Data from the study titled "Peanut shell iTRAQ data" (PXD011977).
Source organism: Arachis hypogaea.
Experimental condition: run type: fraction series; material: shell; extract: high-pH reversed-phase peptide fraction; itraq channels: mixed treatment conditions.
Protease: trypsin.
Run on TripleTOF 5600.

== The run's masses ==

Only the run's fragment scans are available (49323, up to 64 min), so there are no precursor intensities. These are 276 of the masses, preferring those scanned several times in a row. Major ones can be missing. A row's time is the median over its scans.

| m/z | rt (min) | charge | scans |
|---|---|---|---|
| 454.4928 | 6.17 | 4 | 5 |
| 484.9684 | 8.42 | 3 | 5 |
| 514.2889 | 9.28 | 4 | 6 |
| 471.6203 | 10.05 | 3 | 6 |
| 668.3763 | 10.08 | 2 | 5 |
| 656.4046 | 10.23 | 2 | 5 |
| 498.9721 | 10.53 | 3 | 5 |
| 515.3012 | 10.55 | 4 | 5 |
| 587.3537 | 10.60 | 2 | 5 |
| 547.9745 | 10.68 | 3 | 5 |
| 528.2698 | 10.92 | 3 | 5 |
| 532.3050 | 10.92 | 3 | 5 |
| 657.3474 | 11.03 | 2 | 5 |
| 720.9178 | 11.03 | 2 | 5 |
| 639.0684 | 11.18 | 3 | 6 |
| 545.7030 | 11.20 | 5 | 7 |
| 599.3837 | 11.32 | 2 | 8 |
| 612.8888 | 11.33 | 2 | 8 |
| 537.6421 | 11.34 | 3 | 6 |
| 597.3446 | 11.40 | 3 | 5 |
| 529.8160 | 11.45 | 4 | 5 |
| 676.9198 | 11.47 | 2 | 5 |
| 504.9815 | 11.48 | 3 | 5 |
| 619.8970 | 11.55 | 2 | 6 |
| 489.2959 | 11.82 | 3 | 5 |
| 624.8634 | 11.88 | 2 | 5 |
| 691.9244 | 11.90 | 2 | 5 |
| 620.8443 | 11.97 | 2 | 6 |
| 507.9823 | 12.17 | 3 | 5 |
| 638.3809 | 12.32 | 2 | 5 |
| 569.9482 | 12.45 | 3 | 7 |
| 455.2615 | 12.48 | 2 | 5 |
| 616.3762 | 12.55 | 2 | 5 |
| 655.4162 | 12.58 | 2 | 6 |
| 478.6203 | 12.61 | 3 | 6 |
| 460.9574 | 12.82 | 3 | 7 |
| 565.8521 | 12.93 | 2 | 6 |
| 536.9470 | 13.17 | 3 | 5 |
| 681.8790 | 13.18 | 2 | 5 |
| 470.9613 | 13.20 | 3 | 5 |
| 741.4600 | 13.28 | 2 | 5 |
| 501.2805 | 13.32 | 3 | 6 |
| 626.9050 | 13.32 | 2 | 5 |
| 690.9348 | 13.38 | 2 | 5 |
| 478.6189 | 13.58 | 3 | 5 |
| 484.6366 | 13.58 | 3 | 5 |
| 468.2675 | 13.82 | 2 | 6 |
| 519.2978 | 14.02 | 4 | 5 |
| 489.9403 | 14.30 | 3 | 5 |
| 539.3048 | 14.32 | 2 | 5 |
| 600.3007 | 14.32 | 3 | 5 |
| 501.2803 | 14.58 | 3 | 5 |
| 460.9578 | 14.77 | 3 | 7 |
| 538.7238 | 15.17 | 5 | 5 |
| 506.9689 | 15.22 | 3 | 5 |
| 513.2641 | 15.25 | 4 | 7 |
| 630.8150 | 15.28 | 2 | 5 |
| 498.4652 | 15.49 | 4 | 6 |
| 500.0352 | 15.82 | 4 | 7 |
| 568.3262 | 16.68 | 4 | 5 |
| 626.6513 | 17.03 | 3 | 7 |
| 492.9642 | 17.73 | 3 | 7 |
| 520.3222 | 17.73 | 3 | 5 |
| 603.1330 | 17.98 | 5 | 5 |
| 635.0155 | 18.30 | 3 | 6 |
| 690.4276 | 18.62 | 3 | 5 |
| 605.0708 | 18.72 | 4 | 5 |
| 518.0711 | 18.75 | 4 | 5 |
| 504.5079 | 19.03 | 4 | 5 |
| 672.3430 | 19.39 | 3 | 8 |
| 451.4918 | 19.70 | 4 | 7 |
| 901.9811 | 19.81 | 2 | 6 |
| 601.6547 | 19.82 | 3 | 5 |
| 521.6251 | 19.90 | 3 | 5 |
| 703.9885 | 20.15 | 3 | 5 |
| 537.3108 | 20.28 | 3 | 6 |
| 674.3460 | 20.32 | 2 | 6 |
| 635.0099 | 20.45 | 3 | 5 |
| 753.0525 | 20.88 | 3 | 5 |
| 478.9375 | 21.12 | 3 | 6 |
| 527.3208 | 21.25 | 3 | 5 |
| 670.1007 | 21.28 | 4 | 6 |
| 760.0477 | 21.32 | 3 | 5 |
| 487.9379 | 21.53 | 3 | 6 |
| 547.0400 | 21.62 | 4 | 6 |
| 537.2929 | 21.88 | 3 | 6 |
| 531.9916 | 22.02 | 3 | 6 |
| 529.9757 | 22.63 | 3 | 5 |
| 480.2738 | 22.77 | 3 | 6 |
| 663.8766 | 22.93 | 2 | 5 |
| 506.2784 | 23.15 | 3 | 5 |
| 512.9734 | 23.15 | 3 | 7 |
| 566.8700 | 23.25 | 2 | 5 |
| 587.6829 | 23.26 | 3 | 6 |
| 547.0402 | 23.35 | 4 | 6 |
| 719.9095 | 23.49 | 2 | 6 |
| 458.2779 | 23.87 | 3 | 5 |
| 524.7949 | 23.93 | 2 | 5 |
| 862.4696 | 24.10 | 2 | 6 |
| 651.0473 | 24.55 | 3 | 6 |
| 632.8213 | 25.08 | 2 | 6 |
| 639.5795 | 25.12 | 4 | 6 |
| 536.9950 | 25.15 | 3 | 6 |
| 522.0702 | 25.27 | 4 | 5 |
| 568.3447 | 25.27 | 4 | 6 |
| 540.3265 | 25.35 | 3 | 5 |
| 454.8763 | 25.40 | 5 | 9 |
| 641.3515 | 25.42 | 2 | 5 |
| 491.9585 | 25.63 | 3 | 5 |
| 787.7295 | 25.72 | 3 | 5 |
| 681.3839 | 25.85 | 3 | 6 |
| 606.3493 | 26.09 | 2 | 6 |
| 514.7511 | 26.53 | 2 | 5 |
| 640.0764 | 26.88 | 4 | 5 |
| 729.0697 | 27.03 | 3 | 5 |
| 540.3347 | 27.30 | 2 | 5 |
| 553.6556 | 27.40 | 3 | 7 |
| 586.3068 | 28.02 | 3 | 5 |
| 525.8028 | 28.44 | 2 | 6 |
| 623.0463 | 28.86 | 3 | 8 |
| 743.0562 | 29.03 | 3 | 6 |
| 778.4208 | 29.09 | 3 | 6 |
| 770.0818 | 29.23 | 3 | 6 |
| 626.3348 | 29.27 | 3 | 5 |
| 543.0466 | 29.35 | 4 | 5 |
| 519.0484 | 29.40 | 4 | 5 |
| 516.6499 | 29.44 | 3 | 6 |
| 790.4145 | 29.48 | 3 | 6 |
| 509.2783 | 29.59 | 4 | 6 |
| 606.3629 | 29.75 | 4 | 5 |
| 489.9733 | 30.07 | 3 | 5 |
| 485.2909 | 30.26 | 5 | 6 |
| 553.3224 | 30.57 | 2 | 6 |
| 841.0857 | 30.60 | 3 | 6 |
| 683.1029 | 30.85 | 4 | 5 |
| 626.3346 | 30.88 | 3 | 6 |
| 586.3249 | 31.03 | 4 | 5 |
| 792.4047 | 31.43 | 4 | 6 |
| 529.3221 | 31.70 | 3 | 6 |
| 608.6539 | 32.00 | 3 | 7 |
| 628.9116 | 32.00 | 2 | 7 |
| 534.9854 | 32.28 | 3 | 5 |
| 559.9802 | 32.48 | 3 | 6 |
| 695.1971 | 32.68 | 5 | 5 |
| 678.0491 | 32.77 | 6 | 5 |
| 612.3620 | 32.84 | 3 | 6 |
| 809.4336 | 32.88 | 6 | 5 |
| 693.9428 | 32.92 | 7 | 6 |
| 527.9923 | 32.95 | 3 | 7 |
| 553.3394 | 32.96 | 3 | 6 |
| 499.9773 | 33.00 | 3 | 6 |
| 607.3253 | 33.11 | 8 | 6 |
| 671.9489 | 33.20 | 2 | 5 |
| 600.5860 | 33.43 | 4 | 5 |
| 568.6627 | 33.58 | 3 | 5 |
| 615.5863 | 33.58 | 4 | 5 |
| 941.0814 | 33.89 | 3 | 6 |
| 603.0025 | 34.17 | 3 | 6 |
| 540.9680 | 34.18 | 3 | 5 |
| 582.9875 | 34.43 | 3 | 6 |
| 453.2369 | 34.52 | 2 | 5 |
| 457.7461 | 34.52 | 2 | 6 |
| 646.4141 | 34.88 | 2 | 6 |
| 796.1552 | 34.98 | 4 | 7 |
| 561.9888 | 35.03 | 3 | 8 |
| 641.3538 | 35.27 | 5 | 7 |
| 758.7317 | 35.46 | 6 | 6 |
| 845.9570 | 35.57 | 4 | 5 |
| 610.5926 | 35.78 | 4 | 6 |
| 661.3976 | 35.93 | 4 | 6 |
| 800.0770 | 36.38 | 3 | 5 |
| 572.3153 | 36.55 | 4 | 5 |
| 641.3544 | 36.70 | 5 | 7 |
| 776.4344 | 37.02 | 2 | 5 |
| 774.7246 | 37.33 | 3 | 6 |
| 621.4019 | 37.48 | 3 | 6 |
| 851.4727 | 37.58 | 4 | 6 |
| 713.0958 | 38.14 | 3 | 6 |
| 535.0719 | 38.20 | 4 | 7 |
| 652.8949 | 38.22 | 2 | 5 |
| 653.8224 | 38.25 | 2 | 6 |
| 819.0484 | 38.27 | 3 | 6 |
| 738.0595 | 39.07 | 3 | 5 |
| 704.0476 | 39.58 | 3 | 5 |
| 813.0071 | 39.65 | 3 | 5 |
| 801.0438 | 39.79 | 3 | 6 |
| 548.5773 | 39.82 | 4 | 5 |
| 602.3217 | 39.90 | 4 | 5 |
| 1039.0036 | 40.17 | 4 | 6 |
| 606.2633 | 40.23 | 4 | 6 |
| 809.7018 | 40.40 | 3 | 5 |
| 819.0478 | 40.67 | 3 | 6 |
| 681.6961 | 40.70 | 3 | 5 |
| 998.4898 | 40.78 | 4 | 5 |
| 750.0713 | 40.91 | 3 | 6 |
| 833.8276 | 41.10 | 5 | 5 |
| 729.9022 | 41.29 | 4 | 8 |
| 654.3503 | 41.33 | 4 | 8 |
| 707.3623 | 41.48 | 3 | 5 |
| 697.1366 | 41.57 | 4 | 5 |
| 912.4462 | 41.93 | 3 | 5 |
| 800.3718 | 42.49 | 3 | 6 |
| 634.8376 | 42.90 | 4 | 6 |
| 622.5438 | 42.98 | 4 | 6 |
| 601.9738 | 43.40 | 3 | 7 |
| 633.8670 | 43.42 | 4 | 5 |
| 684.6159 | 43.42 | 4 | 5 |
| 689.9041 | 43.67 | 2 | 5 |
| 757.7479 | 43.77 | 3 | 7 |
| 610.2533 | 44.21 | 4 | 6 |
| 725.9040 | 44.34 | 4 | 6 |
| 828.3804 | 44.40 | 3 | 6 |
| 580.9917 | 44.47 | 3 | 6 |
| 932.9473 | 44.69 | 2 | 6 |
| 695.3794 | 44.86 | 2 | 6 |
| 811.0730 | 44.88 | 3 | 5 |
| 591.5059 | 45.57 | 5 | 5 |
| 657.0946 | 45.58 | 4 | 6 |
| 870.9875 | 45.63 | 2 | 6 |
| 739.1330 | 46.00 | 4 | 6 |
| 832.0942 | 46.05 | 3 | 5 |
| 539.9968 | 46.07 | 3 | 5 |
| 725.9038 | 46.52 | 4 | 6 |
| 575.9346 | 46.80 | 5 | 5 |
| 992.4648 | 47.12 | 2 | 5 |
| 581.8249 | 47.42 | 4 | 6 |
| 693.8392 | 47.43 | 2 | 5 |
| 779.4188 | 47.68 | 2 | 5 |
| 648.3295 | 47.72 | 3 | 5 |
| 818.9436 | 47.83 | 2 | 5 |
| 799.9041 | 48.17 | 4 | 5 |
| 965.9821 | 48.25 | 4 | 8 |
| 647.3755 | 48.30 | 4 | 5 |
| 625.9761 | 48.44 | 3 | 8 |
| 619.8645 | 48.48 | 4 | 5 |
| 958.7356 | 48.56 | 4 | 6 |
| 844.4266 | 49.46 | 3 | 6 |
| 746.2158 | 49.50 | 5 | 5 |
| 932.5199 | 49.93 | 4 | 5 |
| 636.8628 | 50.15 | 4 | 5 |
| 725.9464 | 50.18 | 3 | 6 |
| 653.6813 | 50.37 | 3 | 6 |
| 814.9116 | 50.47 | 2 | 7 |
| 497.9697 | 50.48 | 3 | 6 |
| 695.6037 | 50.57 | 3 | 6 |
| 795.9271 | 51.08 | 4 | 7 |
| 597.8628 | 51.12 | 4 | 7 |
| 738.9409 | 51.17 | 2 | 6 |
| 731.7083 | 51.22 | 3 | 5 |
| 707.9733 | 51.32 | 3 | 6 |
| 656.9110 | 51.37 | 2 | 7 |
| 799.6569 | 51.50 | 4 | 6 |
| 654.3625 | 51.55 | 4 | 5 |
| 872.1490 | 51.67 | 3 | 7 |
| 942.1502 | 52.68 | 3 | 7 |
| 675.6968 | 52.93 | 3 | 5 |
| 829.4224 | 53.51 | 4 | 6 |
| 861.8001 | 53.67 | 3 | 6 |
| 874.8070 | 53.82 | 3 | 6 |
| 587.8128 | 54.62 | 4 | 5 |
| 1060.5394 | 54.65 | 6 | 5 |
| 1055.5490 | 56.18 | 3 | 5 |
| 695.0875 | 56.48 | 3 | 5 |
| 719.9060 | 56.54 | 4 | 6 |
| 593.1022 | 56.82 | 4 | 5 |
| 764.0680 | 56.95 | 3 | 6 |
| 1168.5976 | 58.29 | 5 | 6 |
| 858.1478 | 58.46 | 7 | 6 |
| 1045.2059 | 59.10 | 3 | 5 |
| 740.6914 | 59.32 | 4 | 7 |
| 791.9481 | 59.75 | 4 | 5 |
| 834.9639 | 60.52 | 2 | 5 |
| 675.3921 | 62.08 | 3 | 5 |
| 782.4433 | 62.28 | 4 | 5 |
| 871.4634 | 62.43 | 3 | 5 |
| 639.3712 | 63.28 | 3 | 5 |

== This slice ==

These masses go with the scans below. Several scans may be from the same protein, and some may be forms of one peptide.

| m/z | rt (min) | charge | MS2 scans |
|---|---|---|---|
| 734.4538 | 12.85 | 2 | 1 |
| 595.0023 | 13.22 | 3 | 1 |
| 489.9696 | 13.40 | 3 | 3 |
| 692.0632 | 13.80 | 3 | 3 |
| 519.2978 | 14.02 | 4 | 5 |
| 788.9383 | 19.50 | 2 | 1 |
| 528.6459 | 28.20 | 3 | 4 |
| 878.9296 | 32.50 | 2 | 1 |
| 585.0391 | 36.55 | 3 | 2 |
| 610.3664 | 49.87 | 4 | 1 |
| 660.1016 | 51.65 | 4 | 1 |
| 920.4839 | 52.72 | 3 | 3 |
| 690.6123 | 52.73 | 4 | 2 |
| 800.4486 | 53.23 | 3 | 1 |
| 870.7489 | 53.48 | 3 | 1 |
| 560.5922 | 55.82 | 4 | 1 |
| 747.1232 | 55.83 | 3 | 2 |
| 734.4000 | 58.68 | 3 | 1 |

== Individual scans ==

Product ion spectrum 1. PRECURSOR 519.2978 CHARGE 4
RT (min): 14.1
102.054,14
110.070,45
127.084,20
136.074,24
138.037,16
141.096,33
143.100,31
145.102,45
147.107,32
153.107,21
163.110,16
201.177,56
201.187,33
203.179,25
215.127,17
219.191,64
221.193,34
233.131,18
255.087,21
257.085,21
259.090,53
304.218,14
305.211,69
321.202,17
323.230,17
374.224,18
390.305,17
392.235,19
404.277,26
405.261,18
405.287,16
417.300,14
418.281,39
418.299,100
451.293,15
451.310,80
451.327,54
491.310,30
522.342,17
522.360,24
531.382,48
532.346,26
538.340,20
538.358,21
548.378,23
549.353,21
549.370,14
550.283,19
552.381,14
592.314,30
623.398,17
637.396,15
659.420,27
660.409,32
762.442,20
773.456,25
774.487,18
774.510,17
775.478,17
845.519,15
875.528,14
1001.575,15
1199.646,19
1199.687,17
Interpreted peaks:
m/z 451.310: y1
m/z 522.360: y2
m/z 659.420: y3
m/z 773.456: y4
m/z 1001.575: y6
m/z 1199.687: y8
m/z 418.299: b1
m/z 531.382: b2
m/z 875.528: b5
m/z 390.305: a1
m/z 102.054: immonium E
m/z 110.070: immonium H
Candidate peptides:
- (itraq8)-LLETNPTVENHAK(itraq8), confident, 99%
Protein: Coatomer subunit alpha (Ahy_B08g093106, A0A444Y5A9)

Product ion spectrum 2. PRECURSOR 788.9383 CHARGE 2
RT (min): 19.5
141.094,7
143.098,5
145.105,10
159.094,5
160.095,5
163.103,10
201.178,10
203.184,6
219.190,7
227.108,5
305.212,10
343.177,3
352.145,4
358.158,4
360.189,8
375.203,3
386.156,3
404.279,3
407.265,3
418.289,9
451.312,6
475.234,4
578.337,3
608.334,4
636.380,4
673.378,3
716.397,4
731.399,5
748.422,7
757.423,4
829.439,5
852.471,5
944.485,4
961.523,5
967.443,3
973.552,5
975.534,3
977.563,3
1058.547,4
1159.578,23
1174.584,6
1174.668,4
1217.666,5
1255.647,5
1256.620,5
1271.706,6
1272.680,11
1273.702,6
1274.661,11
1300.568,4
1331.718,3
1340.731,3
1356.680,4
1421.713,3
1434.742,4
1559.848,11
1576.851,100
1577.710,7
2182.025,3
Interpreted peaks:
m/z 475.234: y4
m/z 829.439: y7
m/z 944.485: y8
m/z 1058.547: y9
m/z 1159.578: y10
m/z 418.289: b1
m/z 748.422: b4
m/z 1217.666: b8
m/z 1331.718: b9
m/z 343.177: y3-NH3
m/z 731.399: b4-NH3
m/z 305.212: intact tag
Candidate peptides:
- (itraq8)-ITNDLIQDNAR, likely, 70%
- other, unlikely, 30%
Protein: F-box-like/WD repeat-containing protein (Ahy_A07g033092, A0A445C871), if the peptide is right

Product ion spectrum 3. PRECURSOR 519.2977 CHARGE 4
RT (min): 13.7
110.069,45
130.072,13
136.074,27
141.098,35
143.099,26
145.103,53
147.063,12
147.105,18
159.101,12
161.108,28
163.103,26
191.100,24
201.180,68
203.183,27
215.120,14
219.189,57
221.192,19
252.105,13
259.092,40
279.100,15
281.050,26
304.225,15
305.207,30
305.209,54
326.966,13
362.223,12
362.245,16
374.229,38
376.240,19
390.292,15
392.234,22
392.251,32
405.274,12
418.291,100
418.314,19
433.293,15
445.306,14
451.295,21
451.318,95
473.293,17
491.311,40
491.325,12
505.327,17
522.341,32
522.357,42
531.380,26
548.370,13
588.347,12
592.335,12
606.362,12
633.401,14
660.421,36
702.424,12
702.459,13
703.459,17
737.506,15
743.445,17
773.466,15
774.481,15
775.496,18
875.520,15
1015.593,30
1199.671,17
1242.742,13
Same precursor as scan 1 and at about the same time. The peaks in common include scan 1's b1, b2, b5, y1, y2, y4 and y8.
Interpreted peaks:
m/z 451.318: y1
m/z 522.357: y2
m/z 773.466: y4
m/z 1199.671: y8
m/z 418.291: b1
m/z 531.380: b2
m/z 660.421: b3
m/z 875.520: b5
m/z 505.327: y2-NH3
m/z 110.069: immonium H
Candidate peptides:
- (itraq8)-LLETNPTVENHAK(itraq8), confident, 99%
Protein: Coatomer subunit alpha (Ahy_B08g093106, A0A444Y5A9)

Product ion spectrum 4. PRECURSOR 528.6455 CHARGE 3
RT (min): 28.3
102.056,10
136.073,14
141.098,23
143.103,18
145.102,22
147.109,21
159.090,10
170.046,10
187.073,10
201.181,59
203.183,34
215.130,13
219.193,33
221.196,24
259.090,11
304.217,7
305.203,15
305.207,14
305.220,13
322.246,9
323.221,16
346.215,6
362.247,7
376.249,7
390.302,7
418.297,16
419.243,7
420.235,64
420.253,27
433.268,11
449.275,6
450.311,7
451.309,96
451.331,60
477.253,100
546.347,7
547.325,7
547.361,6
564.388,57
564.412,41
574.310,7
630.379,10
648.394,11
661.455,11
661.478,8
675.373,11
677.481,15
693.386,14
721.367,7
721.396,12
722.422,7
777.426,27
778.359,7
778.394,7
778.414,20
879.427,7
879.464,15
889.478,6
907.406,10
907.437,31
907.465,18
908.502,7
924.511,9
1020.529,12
Interpreted peaks:
m/z 451.309: y1
m/z 564.412: y2
m/z 677.481: y3
m/z 420.235: b1
m/z 477.253: b2
m/z 574.310: b3
m/z 721.396: b4
m/z 778.394: b5
m/z 907.437: b6
m/z 1020.529: b7
m/z 449.275: a2
m/z 693.386: a4
m/z 102.056: immonium E
Candidate peptides:
- (itraq8)-N(deam)GPFGEIIK(itraq8), confident, 99%
Protein: Sucrose synthase (Ahy_B06g080596, A0A444YIE4)

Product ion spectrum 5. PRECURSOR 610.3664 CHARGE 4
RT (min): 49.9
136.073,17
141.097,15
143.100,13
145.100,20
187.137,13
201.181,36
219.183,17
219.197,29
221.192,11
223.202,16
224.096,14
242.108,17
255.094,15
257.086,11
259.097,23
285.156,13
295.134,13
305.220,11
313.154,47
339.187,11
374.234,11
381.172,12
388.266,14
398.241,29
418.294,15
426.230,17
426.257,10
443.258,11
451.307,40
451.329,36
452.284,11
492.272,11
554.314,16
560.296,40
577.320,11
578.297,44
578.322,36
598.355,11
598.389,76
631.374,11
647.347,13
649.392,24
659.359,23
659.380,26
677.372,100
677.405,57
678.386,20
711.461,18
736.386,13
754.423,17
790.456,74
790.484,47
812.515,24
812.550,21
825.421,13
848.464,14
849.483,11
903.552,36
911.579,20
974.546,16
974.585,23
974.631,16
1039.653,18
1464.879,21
Interpreted peaks:
m/z 598.389: y2
m/z 711.461: y3
m/z 812.515: y4
m/z 911.579: y5
m/z 1039.653: y6
m/z 1464.879: y11
m/z 578.297: b3
m/z 677.372: b4
m/z 790.456: b5
m/z 903.552: b6
m/z 974.585: b7
m/z 560.296: b3-H2O
m/z 659.359: b4-H2O
m/z 426.230: int(PGSAI)
Candidate peptides:
- (itraq8)-GESVILAPGSAIQVTLFK(itraq8), confident, 99%
Protein: Stress-response A/B barrel domain-containing protein (Ahy_A01g001695, A0A445EPD0)

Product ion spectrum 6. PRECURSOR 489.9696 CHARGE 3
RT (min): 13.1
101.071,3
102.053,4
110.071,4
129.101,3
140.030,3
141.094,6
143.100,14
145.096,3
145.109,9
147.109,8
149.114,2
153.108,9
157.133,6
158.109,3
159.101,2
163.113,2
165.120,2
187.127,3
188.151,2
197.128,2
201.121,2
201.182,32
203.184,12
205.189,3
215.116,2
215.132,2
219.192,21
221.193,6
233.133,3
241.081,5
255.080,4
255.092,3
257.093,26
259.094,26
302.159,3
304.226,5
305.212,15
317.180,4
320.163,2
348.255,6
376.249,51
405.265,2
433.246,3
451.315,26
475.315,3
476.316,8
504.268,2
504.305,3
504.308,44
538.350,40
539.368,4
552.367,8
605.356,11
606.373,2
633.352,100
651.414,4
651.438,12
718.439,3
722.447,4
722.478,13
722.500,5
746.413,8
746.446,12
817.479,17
Interpreted peaks:
m/z 451.315: y1
m/z 538.350: y2
m/z 651.438: y3
m/z 722.478: y4
m/z 376.249: b1
m/z 504.308: b2
m/z 633.352: b3
m/z 746.446: b4
m/z 817.479: b5
m/z 348.255: a1
m/z 476.316: a2
m/z 605.356: a3
m/z 718.439: a4
m/z 101.071: immonium Q
m/z 305.212: intact tag
Candidate peptides:
- (itraq8)-AQEIALSK(itraq8), confident, 99%
Protein: Beta-hexosaminidase (Ahy_B09g099560, A0A444XU92)

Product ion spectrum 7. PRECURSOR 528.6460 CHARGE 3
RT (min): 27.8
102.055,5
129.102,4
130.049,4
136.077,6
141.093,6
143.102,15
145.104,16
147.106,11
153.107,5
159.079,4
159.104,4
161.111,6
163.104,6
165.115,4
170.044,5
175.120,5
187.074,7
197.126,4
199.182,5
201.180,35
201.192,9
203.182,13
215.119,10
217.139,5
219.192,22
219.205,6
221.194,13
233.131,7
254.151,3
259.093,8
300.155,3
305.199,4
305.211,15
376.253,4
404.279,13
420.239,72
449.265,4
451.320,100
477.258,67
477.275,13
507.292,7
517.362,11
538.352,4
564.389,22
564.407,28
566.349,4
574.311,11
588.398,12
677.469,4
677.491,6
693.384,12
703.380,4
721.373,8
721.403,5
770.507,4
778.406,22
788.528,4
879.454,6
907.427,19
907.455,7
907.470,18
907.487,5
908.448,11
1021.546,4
The same precursor as scan 4. Recurring here: that scan's b1, b2, b3, b5, b6, y1, y2 and y3.
Interpreted peaks:
m/z 451.320: y1
m/z 564.407: y2
m/z 677.491: y3
m/z 420.239: b1
m/z 477.258: b2
m/z 574.311: b3
m/z 721.373: b4
m/z 778.406: b5
m/z 907.455: b6
m/z 788.528: y4-H2O
m/z 703.380: b4-H2O
m/z 449.265: a2
m/z 879.454: a6
m/z 187.074: int(GE)
m/z 300.155: int(GEI)
m/z 102.055: immonium E
m/z 305.211: intact tag
Candidate peptides:
- (itraq8)-N(deam)GPFGEIIK(itraq8), confident, 99%
Protein: Sucrose synthase (Ahy_B06g080596, A0A444YIE4)

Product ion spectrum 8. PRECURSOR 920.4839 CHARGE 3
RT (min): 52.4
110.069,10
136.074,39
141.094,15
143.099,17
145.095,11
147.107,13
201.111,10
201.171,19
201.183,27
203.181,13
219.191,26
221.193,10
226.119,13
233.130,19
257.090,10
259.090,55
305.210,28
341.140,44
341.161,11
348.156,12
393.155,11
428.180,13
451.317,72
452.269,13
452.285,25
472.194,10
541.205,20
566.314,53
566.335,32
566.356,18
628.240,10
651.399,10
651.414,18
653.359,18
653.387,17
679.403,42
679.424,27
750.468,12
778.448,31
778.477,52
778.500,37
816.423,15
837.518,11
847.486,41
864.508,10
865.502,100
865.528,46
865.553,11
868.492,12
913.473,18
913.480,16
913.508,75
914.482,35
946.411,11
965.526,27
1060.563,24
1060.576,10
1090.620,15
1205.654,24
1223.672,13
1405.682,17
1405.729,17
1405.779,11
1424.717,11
Interpreted peaks:
m/z 451.317: y1
m/z 566.356: y2
m/z 653.387: y3
m/z 913.480: y5
m/z 1060.563: y6
m/z 452.285: b1
m/z 566.314: b2
m/z 679.403: b3
m/z 778.477: b4
m/z 865.502: b5
m/z 1090.620: b8
m/z 1205.654: b9
m/z 847.486: b5-H2O
m/z 1405.729: b11-H2O
m/z 651.414: a3
m/z 837.518: a5
m/z 914.482: p-H2O^3+
m/z 226.119: int(PGA)
m/z 348.156: int(PYS)
m/z 136.074: immonium Y
Candidate peptides:
- (itraq8)-FNIVSPGADMSIYFPYSDK(itraq8), confident, 99%
Protein: Sucrose synthase (Ahy_B06g080596, A0A444YIE4)

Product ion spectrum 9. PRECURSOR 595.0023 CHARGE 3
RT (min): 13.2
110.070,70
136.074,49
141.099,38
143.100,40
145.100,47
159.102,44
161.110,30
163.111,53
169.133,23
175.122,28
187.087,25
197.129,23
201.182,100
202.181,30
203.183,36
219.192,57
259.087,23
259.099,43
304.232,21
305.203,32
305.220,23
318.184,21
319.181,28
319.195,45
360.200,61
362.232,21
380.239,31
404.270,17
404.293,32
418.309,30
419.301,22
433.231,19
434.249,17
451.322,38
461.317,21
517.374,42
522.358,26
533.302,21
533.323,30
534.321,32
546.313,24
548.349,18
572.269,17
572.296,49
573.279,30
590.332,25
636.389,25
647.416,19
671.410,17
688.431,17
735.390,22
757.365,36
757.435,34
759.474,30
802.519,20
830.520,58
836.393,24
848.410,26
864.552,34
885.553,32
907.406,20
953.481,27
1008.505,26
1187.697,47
Interpreted peaks:
m/z 175.122: y1
m/z 757.365: y6
m/z 953.481: y8
m/z 461.317: b1
m/z 688.431: b4
m/z 759.474: b5
m/z 380.239: b5^2+
m/z 830.520: b6
m/z 671.410: b4-NH3
m/z 802.519: a6
m/z 136.074: immonium Y
Candidate peptides:
- (itraq8)-RGVAAAPVTNFYGR, probable, 90%
Protein: Beta-hexosaminidase (Ahy_B09g099560, A0A444XU92)

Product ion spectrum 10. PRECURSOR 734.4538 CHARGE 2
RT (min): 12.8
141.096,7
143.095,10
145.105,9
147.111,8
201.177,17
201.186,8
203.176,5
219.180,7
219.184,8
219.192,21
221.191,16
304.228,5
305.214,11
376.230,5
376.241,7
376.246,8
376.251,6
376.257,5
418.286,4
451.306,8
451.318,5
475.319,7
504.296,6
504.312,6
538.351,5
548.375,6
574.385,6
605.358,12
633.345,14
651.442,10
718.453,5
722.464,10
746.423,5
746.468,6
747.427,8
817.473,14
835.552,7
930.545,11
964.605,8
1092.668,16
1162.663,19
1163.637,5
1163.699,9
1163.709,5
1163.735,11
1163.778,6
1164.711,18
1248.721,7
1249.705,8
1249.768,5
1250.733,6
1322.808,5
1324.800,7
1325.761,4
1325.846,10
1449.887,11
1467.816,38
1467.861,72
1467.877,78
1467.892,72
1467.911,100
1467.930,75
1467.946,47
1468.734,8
Same neutral mass as scan 6, at another charge and at about the same time. Shared peaks include scan 6's b1, b2, b3, b5, y1, y2, y3 and y4.
Interpreted peaks:
m/z 451.318: y1
m/z 538.351: y2
m/z 651.442: y3
m/z 722.464: y4
m/z 835.552: y5
m/z 418.286: y5^2+
m/z 964.605: y6
m/z 1092.668: y7
m/z 376.251: b1
m/z 504.312: b2
m/z 633.345: b3
m/z 746.423: b4
m/z 817.473: b5
m/z 930.545: b6
m/z 605.358: a3
m/z 1467.892: p
m/z 305.214: intact tag
Candidate peptides:
- (itraq8)-AQEIALSK(itraq8), probable, 90%
Protein: Beta-hexosaminidase (Ahy_B09g099560, A0A444XU92)

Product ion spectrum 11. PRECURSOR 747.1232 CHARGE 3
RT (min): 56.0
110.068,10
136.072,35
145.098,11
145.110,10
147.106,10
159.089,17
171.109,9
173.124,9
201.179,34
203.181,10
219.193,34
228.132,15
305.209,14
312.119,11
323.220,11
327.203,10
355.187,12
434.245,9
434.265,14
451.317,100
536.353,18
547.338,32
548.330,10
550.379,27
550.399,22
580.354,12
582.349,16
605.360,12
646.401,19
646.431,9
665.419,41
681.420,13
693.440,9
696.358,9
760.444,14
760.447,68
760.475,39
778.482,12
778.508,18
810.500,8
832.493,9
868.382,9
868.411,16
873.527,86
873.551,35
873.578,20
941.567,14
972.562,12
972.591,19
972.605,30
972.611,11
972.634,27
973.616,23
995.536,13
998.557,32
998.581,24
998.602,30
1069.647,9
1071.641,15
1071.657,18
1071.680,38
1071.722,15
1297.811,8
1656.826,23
Interpreted peaks:
m/z 451.317: y1
m/z 550.379: y2
m/z 665.419: y3
m/z 778.508: y4
m/z 941.567: y5
m/z 998.581: y6
m/z 547.338: b2
m/z 646.401: b3
m/z 760.447: b4
m/z 873.527: b5
m/z 972.605: b6
m/z 1071.680: b7
m/z 760.475: y4-H2O
m/z 228.132: int(NL)
m/z 327.203: int(LVN)
m/z 973.616: b6 13C
Candidate peptides:
- (itraq8)-ELVNLVVVAGYIDVK(itraq8), confident, 99%
Protein: Sucrose synthase (Ahy_B06g080596, A0A444YIE4)

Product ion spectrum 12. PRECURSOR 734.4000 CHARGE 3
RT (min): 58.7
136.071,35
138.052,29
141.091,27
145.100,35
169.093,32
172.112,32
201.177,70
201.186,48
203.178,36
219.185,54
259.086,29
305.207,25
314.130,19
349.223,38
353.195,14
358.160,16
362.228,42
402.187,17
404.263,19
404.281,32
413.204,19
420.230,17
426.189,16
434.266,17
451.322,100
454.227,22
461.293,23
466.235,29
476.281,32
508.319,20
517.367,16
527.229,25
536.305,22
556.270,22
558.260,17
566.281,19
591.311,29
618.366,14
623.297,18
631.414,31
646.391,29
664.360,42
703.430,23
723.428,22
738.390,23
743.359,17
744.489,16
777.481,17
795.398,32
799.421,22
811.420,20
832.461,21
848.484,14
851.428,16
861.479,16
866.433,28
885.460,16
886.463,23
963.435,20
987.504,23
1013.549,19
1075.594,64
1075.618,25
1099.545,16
Interpreted peaks:
m/z 476.281: y4
m/z 591.311: y5
m/z 738.390: y6
m/z 795.398: y7
m/z 866.433: y8
m/z 404.281: b1
m/z 517.367: b2
m/z 631.414: b3
m/z 744.489: b4
m/z 1075.594: b7
Candidate peptides:
- (itraq8)-VINLSEDIFAGFN(deam)STLR, probable, 90%
Protein: 1,3-beta-glucan synthase (Ahy_A04g017064, A0A445D9U5)

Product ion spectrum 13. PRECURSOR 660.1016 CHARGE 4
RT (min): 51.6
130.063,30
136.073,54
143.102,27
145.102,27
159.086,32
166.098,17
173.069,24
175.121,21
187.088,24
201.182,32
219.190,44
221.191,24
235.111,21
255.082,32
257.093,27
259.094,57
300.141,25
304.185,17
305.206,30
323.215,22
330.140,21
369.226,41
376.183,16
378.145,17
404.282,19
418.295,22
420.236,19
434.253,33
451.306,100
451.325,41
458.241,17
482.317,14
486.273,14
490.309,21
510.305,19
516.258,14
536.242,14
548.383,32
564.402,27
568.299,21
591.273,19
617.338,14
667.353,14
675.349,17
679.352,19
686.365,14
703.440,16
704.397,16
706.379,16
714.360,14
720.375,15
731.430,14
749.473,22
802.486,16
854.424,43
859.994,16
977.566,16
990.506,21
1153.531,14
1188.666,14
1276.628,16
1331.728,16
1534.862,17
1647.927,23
Interpreted peaks: -
Candidate peptides: none found

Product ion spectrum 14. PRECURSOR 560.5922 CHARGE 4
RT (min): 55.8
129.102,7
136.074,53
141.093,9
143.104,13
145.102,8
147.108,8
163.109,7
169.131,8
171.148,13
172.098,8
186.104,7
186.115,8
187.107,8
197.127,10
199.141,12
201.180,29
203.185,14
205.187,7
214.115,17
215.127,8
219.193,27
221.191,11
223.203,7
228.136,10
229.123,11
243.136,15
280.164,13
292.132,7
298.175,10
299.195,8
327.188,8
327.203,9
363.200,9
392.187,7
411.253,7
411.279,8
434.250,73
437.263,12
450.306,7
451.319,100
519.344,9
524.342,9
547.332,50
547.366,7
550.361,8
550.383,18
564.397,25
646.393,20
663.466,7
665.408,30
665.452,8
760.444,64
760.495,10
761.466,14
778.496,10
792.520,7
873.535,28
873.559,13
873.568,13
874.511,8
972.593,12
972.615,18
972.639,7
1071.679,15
The same neutral mass as scan 11, in a different charge state and at about the same time. Shared peaks include that scan's b4, b5, b6, b7, y1, y2, y3 and y4.
Interpreted peaks:
m/z 451.319: y1
m/z 550.383: y2
m/z 665.408: y3
m/z 778.496: y4
m/z 434.250: b1
m/z 547.332: b2
m/z 646.393: b3
m/z 760.444: b4
m/z 873.535: b5
m/z 972.593: b6
m/z 1071.679: b7
m/z 760.495: y4-H2O
m/z 761.466: y4-NH3
m/z 519.344: a2
m/z 171.148: int(VV-CO)
m/z 199.141: int(VV)
m/z 214.115: int(VN)
m/z 136.074: immonium Y
Candidate peptides:
- (itraq8)-ELVNLVVVAGYIDVK(itraq8), confident, 99%
Protein: Sucrose synthase (Ahy_B06g080596, A0A444YIE4)

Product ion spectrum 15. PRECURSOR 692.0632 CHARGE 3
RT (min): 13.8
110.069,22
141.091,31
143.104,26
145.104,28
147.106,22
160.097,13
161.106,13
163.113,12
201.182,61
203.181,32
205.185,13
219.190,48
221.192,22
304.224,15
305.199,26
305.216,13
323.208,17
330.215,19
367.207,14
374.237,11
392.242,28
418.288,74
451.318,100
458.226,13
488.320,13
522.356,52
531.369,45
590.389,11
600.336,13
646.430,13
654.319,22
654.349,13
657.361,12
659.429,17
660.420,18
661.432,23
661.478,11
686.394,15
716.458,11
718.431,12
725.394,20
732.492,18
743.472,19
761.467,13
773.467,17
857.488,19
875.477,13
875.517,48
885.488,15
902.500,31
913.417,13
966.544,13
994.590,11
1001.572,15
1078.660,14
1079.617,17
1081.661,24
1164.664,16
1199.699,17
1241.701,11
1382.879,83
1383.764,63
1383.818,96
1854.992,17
The same neutral mass as scan 1, in a different charge state and at about the same time. Shared peaks include scan 1's b5, y1, y2, y4 and y6.
Interpreted peaks:
m/z 451.318: y1
m/z 522.356: y2
m/z 330.215: y3^2+
m/z 773.467: y4
m/z 902.500: y5
m/z 1001.572: y6
m/z 600.336: y8^2+
m/z 657.361: y9^2+
m/z 660.420: b3
m/z 761.467: b4
m/z 875.517: b5
m/z 686.394: p-NH3^3+
m/z 458.226: int(LETN)
Candidate peptides:
- (itraq8)-LLETNPTVENHAK(itraq8), confident, 99%
Protein: Coatomer subunit alpha (Ahy_B08g093106, A0A444Y5A9)

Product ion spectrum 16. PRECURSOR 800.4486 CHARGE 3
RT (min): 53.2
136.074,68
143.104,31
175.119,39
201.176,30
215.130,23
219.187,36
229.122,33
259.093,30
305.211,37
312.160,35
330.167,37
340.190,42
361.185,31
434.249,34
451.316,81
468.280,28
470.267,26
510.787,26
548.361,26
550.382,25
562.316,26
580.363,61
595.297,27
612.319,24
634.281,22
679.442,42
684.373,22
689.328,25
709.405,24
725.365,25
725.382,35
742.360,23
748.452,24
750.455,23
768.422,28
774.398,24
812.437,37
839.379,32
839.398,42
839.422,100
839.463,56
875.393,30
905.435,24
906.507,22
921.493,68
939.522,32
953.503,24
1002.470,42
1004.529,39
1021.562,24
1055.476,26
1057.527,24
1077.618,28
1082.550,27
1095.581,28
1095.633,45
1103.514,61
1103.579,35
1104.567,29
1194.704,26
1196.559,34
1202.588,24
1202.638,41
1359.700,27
Interpreted peaks:
m/z 451.316: y1
m/z 580.363: y2
m/z 679.442: y3
m/z 750.455: y4
m/z 612.319: y9^2+
m/z 229.122: b2
m/z 330.167: b3
m/z 768.422: b7
m/z 1077.618: b10
m/z 312.160: b3-H2O
Candidate peptides:
- IDTVPELPLVVSDAAEAVEK(itraq8), probable, 90%
Protein: Large ribosomal subunit protein uL4 C-terminal domain-containing protein (Ahy_A02g007175, A0A445EBZ3)

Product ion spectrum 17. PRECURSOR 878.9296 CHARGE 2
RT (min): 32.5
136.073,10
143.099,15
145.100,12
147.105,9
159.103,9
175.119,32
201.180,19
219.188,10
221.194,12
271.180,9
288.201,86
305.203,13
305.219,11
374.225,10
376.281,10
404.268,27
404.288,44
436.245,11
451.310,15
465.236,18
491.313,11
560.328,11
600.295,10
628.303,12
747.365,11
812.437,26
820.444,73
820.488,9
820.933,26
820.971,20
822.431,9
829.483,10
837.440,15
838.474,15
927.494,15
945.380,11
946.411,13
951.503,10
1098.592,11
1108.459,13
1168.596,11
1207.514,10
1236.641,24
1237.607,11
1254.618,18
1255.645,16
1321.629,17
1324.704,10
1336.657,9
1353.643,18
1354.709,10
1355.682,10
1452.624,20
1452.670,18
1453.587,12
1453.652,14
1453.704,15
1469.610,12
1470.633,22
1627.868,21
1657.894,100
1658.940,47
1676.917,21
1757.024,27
Interpreted peaks:
m/z 175.119: y1
m/z 747.365: y6
m/z 1321.629: y11
m/z 436.245: b1
m/z 1453.704: b10
m/z 946.411: y8-NH3
Candidate peptides:
- (itraq8)-MMNLTDELNSER, probable, 90%
Protein: Protein kinase domain-containing protein (Ahy_B09g097333, A0A444XPC4)

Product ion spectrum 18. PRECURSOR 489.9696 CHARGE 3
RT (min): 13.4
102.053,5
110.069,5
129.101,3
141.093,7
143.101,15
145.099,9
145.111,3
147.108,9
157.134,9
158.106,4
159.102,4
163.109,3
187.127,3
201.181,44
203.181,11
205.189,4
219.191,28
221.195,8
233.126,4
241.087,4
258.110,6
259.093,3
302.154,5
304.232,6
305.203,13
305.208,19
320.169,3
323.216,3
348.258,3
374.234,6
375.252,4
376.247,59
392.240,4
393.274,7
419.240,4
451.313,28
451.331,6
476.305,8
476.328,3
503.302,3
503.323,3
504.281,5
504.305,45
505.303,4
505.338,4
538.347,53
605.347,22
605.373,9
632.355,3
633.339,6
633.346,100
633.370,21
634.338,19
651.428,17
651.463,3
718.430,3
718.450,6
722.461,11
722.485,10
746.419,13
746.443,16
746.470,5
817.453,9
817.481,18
Same precursor as scan 6 and at about the same time. Recurring here: scan 6's b2, b3, b4, b5, y1, y2, y3 and y4.
Interpreted peaks:
m/z 451.313: y1
m/z 538.347: y2
m/z 651.428: y3
m/z 722.461: y4
m/z 376.247: b1
m/z 504.305: b2
m/z 633.346: b3
m/z 746.443: b4
m/z 817.481: b5
m/z 348.258: a1
m/z 476.305: a2
m/z 605.347: a3
m/z 718.430: a4
m/z 102.053: immonium E
m/z 305.208: intact tag
Candidate peptides:
- (itraq8)-AQEIALSK(itraq8), confident, 99%
Protein: Beta-hexosaminidase (Ahy_B09g099560, A0A444XU92)

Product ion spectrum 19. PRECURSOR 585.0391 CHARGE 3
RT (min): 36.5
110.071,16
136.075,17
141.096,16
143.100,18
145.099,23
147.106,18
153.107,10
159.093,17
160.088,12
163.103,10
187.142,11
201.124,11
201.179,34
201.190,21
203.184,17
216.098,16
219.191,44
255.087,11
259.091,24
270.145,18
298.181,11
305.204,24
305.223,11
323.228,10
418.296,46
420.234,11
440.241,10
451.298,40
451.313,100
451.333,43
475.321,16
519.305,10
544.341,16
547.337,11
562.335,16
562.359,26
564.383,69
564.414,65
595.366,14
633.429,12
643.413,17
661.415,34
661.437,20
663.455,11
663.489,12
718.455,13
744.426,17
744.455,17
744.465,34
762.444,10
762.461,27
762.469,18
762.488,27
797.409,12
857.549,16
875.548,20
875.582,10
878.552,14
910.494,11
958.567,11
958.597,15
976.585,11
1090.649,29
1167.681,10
Interpreted peaks:
m/z 451.313: y1
m/z 878.552: y5
m/z 418.296: b1
m/z 475.321: b2
m/z 562.359: b3
m/z 661.415: b4
m/z 762.469: b5
m/z 875.548: b6
m/z 976.585: b7
m/z 1090.649: b8
m/z 544.341: b3-H2O
m/z 643.413: b4-H2O
m/z 744.455: b5-H2O
m/z 857.549: b6-H2O
m/z 958.597: b7-H2O
Candidate peptides:
- (itraq8)-IGSVTLTNVLK(itraq8), confident, 99%
Protein: D-cysteine desulfhydrase (Ahy_B02g059782, A0A445AH65)

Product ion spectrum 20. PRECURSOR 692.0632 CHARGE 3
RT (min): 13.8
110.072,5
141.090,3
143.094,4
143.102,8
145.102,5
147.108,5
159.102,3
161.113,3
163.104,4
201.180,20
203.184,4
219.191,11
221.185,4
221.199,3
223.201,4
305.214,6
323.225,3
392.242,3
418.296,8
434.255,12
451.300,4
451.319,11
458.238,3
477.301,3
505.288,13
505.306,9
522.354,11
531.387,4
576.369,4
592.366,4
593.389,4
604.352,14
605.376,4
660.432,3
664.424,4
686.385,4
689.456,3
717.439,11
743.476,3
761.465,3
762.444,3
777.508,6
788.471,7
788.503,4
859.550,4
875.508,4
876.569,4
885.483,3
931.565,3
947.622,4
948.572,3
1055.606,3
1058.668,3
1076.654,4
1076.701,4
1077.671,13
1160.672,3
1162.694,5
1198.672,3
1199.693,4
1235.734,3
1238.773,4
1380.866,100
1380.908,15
The same precursor as scan 15 and at about the same time. Recurring here: scan 15's b3, b4, b5, y1 and y2.
Interpreted peaks:
m/z 451.319: y1
m/z 522.354: y2
m/z 418.296: b1
m/z 531.387: b2
m/z 660.432: b3
m/z 761.465: b4
m/z 875.508: b5
m/z 885.483: y5-NH3
m/z 1055.606: b7-H2O
m/z 686.385: p-NH3^3+
m/z 110.072: immonium H
m/z 305.214: intact tag
Candidate peptides:
- (itraq8)-LLETNPTVENHAK(itraq8), probable, 90%
Protein: Coatomer subunit alpha (Ahy_B08g093106, A0A444Y5A9)
Further peaks fit a co-eluting peptide: (itraq8)-EAVIAAAK(itraq8) [z=2] - b2 505.288, y3 593.389, y4 664.424, b4 717.439, y5 777.508, y7 947.622

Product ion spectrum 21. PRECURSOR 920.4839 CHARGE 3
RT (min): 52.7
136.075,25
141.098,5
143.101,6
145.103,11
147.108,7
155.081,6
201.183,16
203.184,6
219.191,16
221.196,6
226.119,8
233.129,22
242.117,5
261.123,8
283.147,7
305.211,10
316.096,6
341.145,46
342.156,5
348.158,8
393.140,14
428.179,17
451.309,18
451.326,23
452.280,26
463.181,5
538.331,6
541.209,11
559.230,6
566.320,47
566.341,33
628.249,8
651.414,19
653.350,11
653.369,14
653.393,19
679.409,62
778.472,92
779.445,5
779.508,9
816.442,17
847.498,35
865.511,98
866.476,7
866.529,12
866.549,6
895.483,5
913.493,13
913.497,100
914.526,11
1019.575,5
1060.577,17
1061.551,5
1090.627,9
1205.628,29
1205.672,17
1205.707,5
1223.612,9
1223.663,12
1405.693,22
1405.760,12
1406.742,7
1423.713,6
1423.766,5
Same precursor as scan 8 and at about the same time. Shared peaks include scan 8's b3, b4, b5, b8, b9, y1, y5 and y6.
Interpreted peaks:
m/z 451.326: y1
m/z 566.341: y2
m/z 653.369: y3
m/z 816.442: y4
m/z 913.493: y5
m/z 1060.577: y6
m/z 1223.612: y7
m/z 1423.766: y9
m/z 452.280: b1
m/z 566.320: b2
m/z 679.409: b3
m/z 778.472: b4
m/z 865.511: b5
m/z 1019.575: b7
m/z 1090.627: b8
m/z 1205.628: b9
m/z 1423.713: b11
m/z 895.483: y5-H2O
m/z 1406.742: y9-NH3
m/z 847.498: b5-H2O
m/z 1405.693: b11-H2O
m/z 538.331: a2
m/z 651.414: a3
m/z 155.081: int(PG)
m/z 226.119: int(PGA)
m/z 233.129: int(PY-CO)
m/z 261.123: int(PY)
m/z 341.145: int(PGAD)
m/z 463.181: int(PYSD)
m/z 136.075: immonium Y
m/z 305.211: intact tag
Candidate peptides:
- (itraq8)-FNIVSPGADMSIYFPYSDK(itraq8), confident, 99%
Protein: Sucrose synthase (Ahy_B06g080596, A0A444YIE4)

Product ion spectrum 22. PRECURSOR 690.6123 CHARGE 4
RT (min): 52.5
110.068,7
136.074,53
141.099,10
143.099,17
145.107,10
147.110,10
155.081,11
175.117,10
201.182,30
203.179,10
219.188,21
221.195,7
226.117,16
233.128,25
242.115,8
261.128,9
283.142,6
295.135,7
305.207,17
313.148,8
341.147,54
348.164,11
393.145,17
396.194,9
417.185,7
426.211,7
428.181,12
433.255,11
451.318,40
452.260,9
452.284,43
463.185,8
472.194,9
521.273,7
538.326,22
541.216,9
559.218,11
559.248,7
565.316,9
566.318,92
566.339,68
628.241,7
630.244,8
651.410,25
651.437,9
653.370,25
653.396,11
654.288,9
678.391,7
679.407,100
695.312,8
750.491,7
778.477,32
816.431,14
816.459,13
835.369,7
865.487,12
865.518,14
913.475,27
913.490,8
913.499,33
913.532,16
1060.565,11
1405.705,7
The same neutral mass as scan 8, in a different charge state and at about the same time. Shared peaks include scan 8's b1, b2, b3, b4, b5, y1, y5 and y6.
Interpreted peaks:
m/z 451.318: y1
m/z 566.339: y2
m/z 653.370: y3
m/z 816.431: y4
m/z 913.490: y5
m/z 1060.565: y6
m/z 452.284: b1
m/z 566.318: b2
m/z 679.407: b3
m/z 778.477: b4
m/z 865.518: b5
m/z 1405.705: b11-H2O
m/z 538.326: a2
m/z 651.410: a3
m/z 155.081: int(PG)
m/z 226.117: int(PGA)
m/z 242.115: int(SPG)
m/z 313.148: int(SPGA)
m/z 341.147: int(PGAD)
m/z 463.185: int(PYSD)
m/z 521.273: int(IYFP)
m/z 559.218: int(PGADMS)
m/z 136.074: immonium Y
Candidate peptides:
- (itraq8)-FNIVSPGADMSIYFPYSDK(itraq8), confident, 99%
Protein: Sucrose synthase (Ahy_B06g080596, A0A444YIE4)

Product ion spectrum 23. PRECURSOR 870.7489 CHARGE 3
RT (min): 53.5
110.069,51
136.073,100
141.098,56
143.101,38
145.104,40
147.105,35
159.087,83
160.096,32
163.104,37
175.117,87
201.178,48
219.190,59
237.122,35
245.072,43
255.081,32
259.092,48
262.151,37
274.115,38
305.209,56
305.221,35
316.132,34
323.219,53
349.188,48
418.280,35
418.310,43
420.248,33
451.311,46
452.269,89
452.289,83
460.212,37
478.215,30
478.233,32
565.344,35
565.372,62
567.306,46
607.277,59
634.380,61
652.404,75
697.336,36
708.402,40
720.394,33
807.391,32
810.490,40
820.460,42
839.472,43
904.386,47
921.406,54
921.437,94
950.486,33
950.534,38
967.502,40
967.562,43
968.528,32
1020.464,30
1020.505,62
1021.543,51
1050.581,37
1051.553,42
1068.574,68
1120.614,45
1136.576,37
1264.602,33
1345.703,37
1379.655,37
Interpreted peaks:
m/z 175.117: y1
m/z 262.151: y2
m/z 349.188: y3
m/z 478.233: y4
m/z 607.277: y5
m/z 807.391: y7
m/z 921.437: y8
m/z 1020.505: y9
m/z 1264.602: y11
m/z 452.289: b1
m/z 565.372: b2
m/z 652.404: b3
m/z 1068.574: b6
m/z 460.212: y4-H2O
m/z 634.380: b3-H2O
m/z 820.460: b4-H2O
m/z 1050.581: b6-H2O
m/z 136.073: immonium Y
Candidate peptides:
- (itraq8)-FLSWETYDEDVNSLEESSR, confident, 99%
Protein: Beta-galactosidase (Ahy_A06g026284, A0A445CK23)

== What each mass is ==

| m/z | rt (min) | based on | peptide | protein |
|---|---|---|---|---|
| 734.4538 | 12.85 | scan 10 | (itraq8)-AQEIALSK(itraq8) | Beta-hexosaminidase (A0A444XU92) |
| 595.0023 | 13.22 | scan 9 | (itraq8)-RGVAAAPVTNFYGR | Beta-hexosaminidase (A0A444XU92) |
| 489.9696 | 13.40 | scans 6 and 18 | (itraq8)-AQEIALSK(itraq8) | Beta-hexosaminidase (A0A444XU92) |
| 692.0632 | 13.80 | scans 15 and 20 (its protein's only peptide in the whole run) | (itraq8)-LLETNPTVENHAK(itraq8) | Coatomer subunit alpha (A0A444Y5A9) (rests on one peptide) |
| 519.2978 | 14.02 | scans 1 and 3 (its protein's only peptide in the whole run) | (itraq8)-LLETNPTVENHAK(itraq8) | Coatomer subunit alpha (A0A444Y5A9) (rests on one peptide) |
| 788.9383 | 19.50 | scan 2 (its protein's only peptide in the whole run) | (itraq8)-ITNDLIQDNAR (uncertain) | F-box-like/WD repeat-containing protein (A0A445C871), if the peptide is right (rests on one peptide) |
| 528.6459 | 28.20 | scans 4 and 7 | (itraq8)-N(deam)GPFGEIIK(itraq8) | Sucrose synthase (A0A444YIE4) |
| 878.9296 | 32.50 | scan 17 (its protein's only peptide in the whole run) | (itraq8)-MMNLTDELNSER | Protein kinase domain-containing protein (A0A444XPC4) (rests on one peptide) |
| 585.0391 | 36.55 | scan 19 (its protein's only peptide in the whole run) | (itraq8)-IGSVTLTNVLK(itraq8) | D-cysteine desulfhydrase (A0A445AH65) (rests on one peptide) |
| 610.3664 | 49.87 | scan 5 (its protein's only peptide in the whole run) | (itraq8)-GESVILAPGSAIQVTLFK(itraq8) | Stress-response A/B barrel domain-containing protein (A0A445EPD0) (rests on one peptide) |
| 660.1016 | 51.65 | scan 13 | unassigned | - |
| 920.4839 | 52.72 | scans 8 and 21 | (itraq8)-FNIVSPGADMSIYFPYSDK(itraq8) | Sucrose synthase (A0A444YIE4) |
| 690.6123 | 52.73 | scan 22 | (itraq8)-FNIVSPGADMSIYFPYSDK(itraq8) | Sucrose synthase (A0A444YIE4) |
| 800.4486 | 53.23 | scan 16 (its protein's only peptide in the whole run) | IDTVPELPLVVSDAAEAVEK(itraq8) | Large ribosomal subunit protein uL4 C-terminal domain-containing protein (A0A445EBZ3) (rests on one peptide) |
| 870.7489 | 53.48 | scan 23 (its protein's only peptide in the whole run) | (itraq8)-FLSWETYDEDVNSLEESSR | Beta-galactosidase (A0A445CK23) (rests on one peptide) |
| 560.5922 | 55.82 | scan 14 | (itraq8)-ELVNLVVVAGYIDVK(itraq8) | Sucrose synthase (A0A444YIE4) |
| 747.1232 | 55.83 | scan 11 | (itraq8)-ELVNLVVVAGYIDVK(itraq8) | Sucrose synthase (A0A444YIE4) |
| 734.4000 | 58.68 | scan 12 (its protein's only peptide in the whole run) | (itraq8)-VINLSEDIFAGFN(deam)STLR | 1,3-beta-glucan synthase (A0A445D9U5) (rests on one peptide) |

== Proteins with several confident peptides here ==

- Scans 4, 7, 8, 11, 14, 21 and 22: 3 peptides of Sucrose synthase (Ahy_B06g080596, A0A444YIE4). These scans cover residues 67-75, 522-540 and 603-617 of its 813 residues.
- Scans 6, 9, 10 and 18: 2 peptides of Beta-hexosaminidase (Ahy_B09g099560, A0A444XU92). These scans cover residues 372-379 and 521-534 of its 546 residues.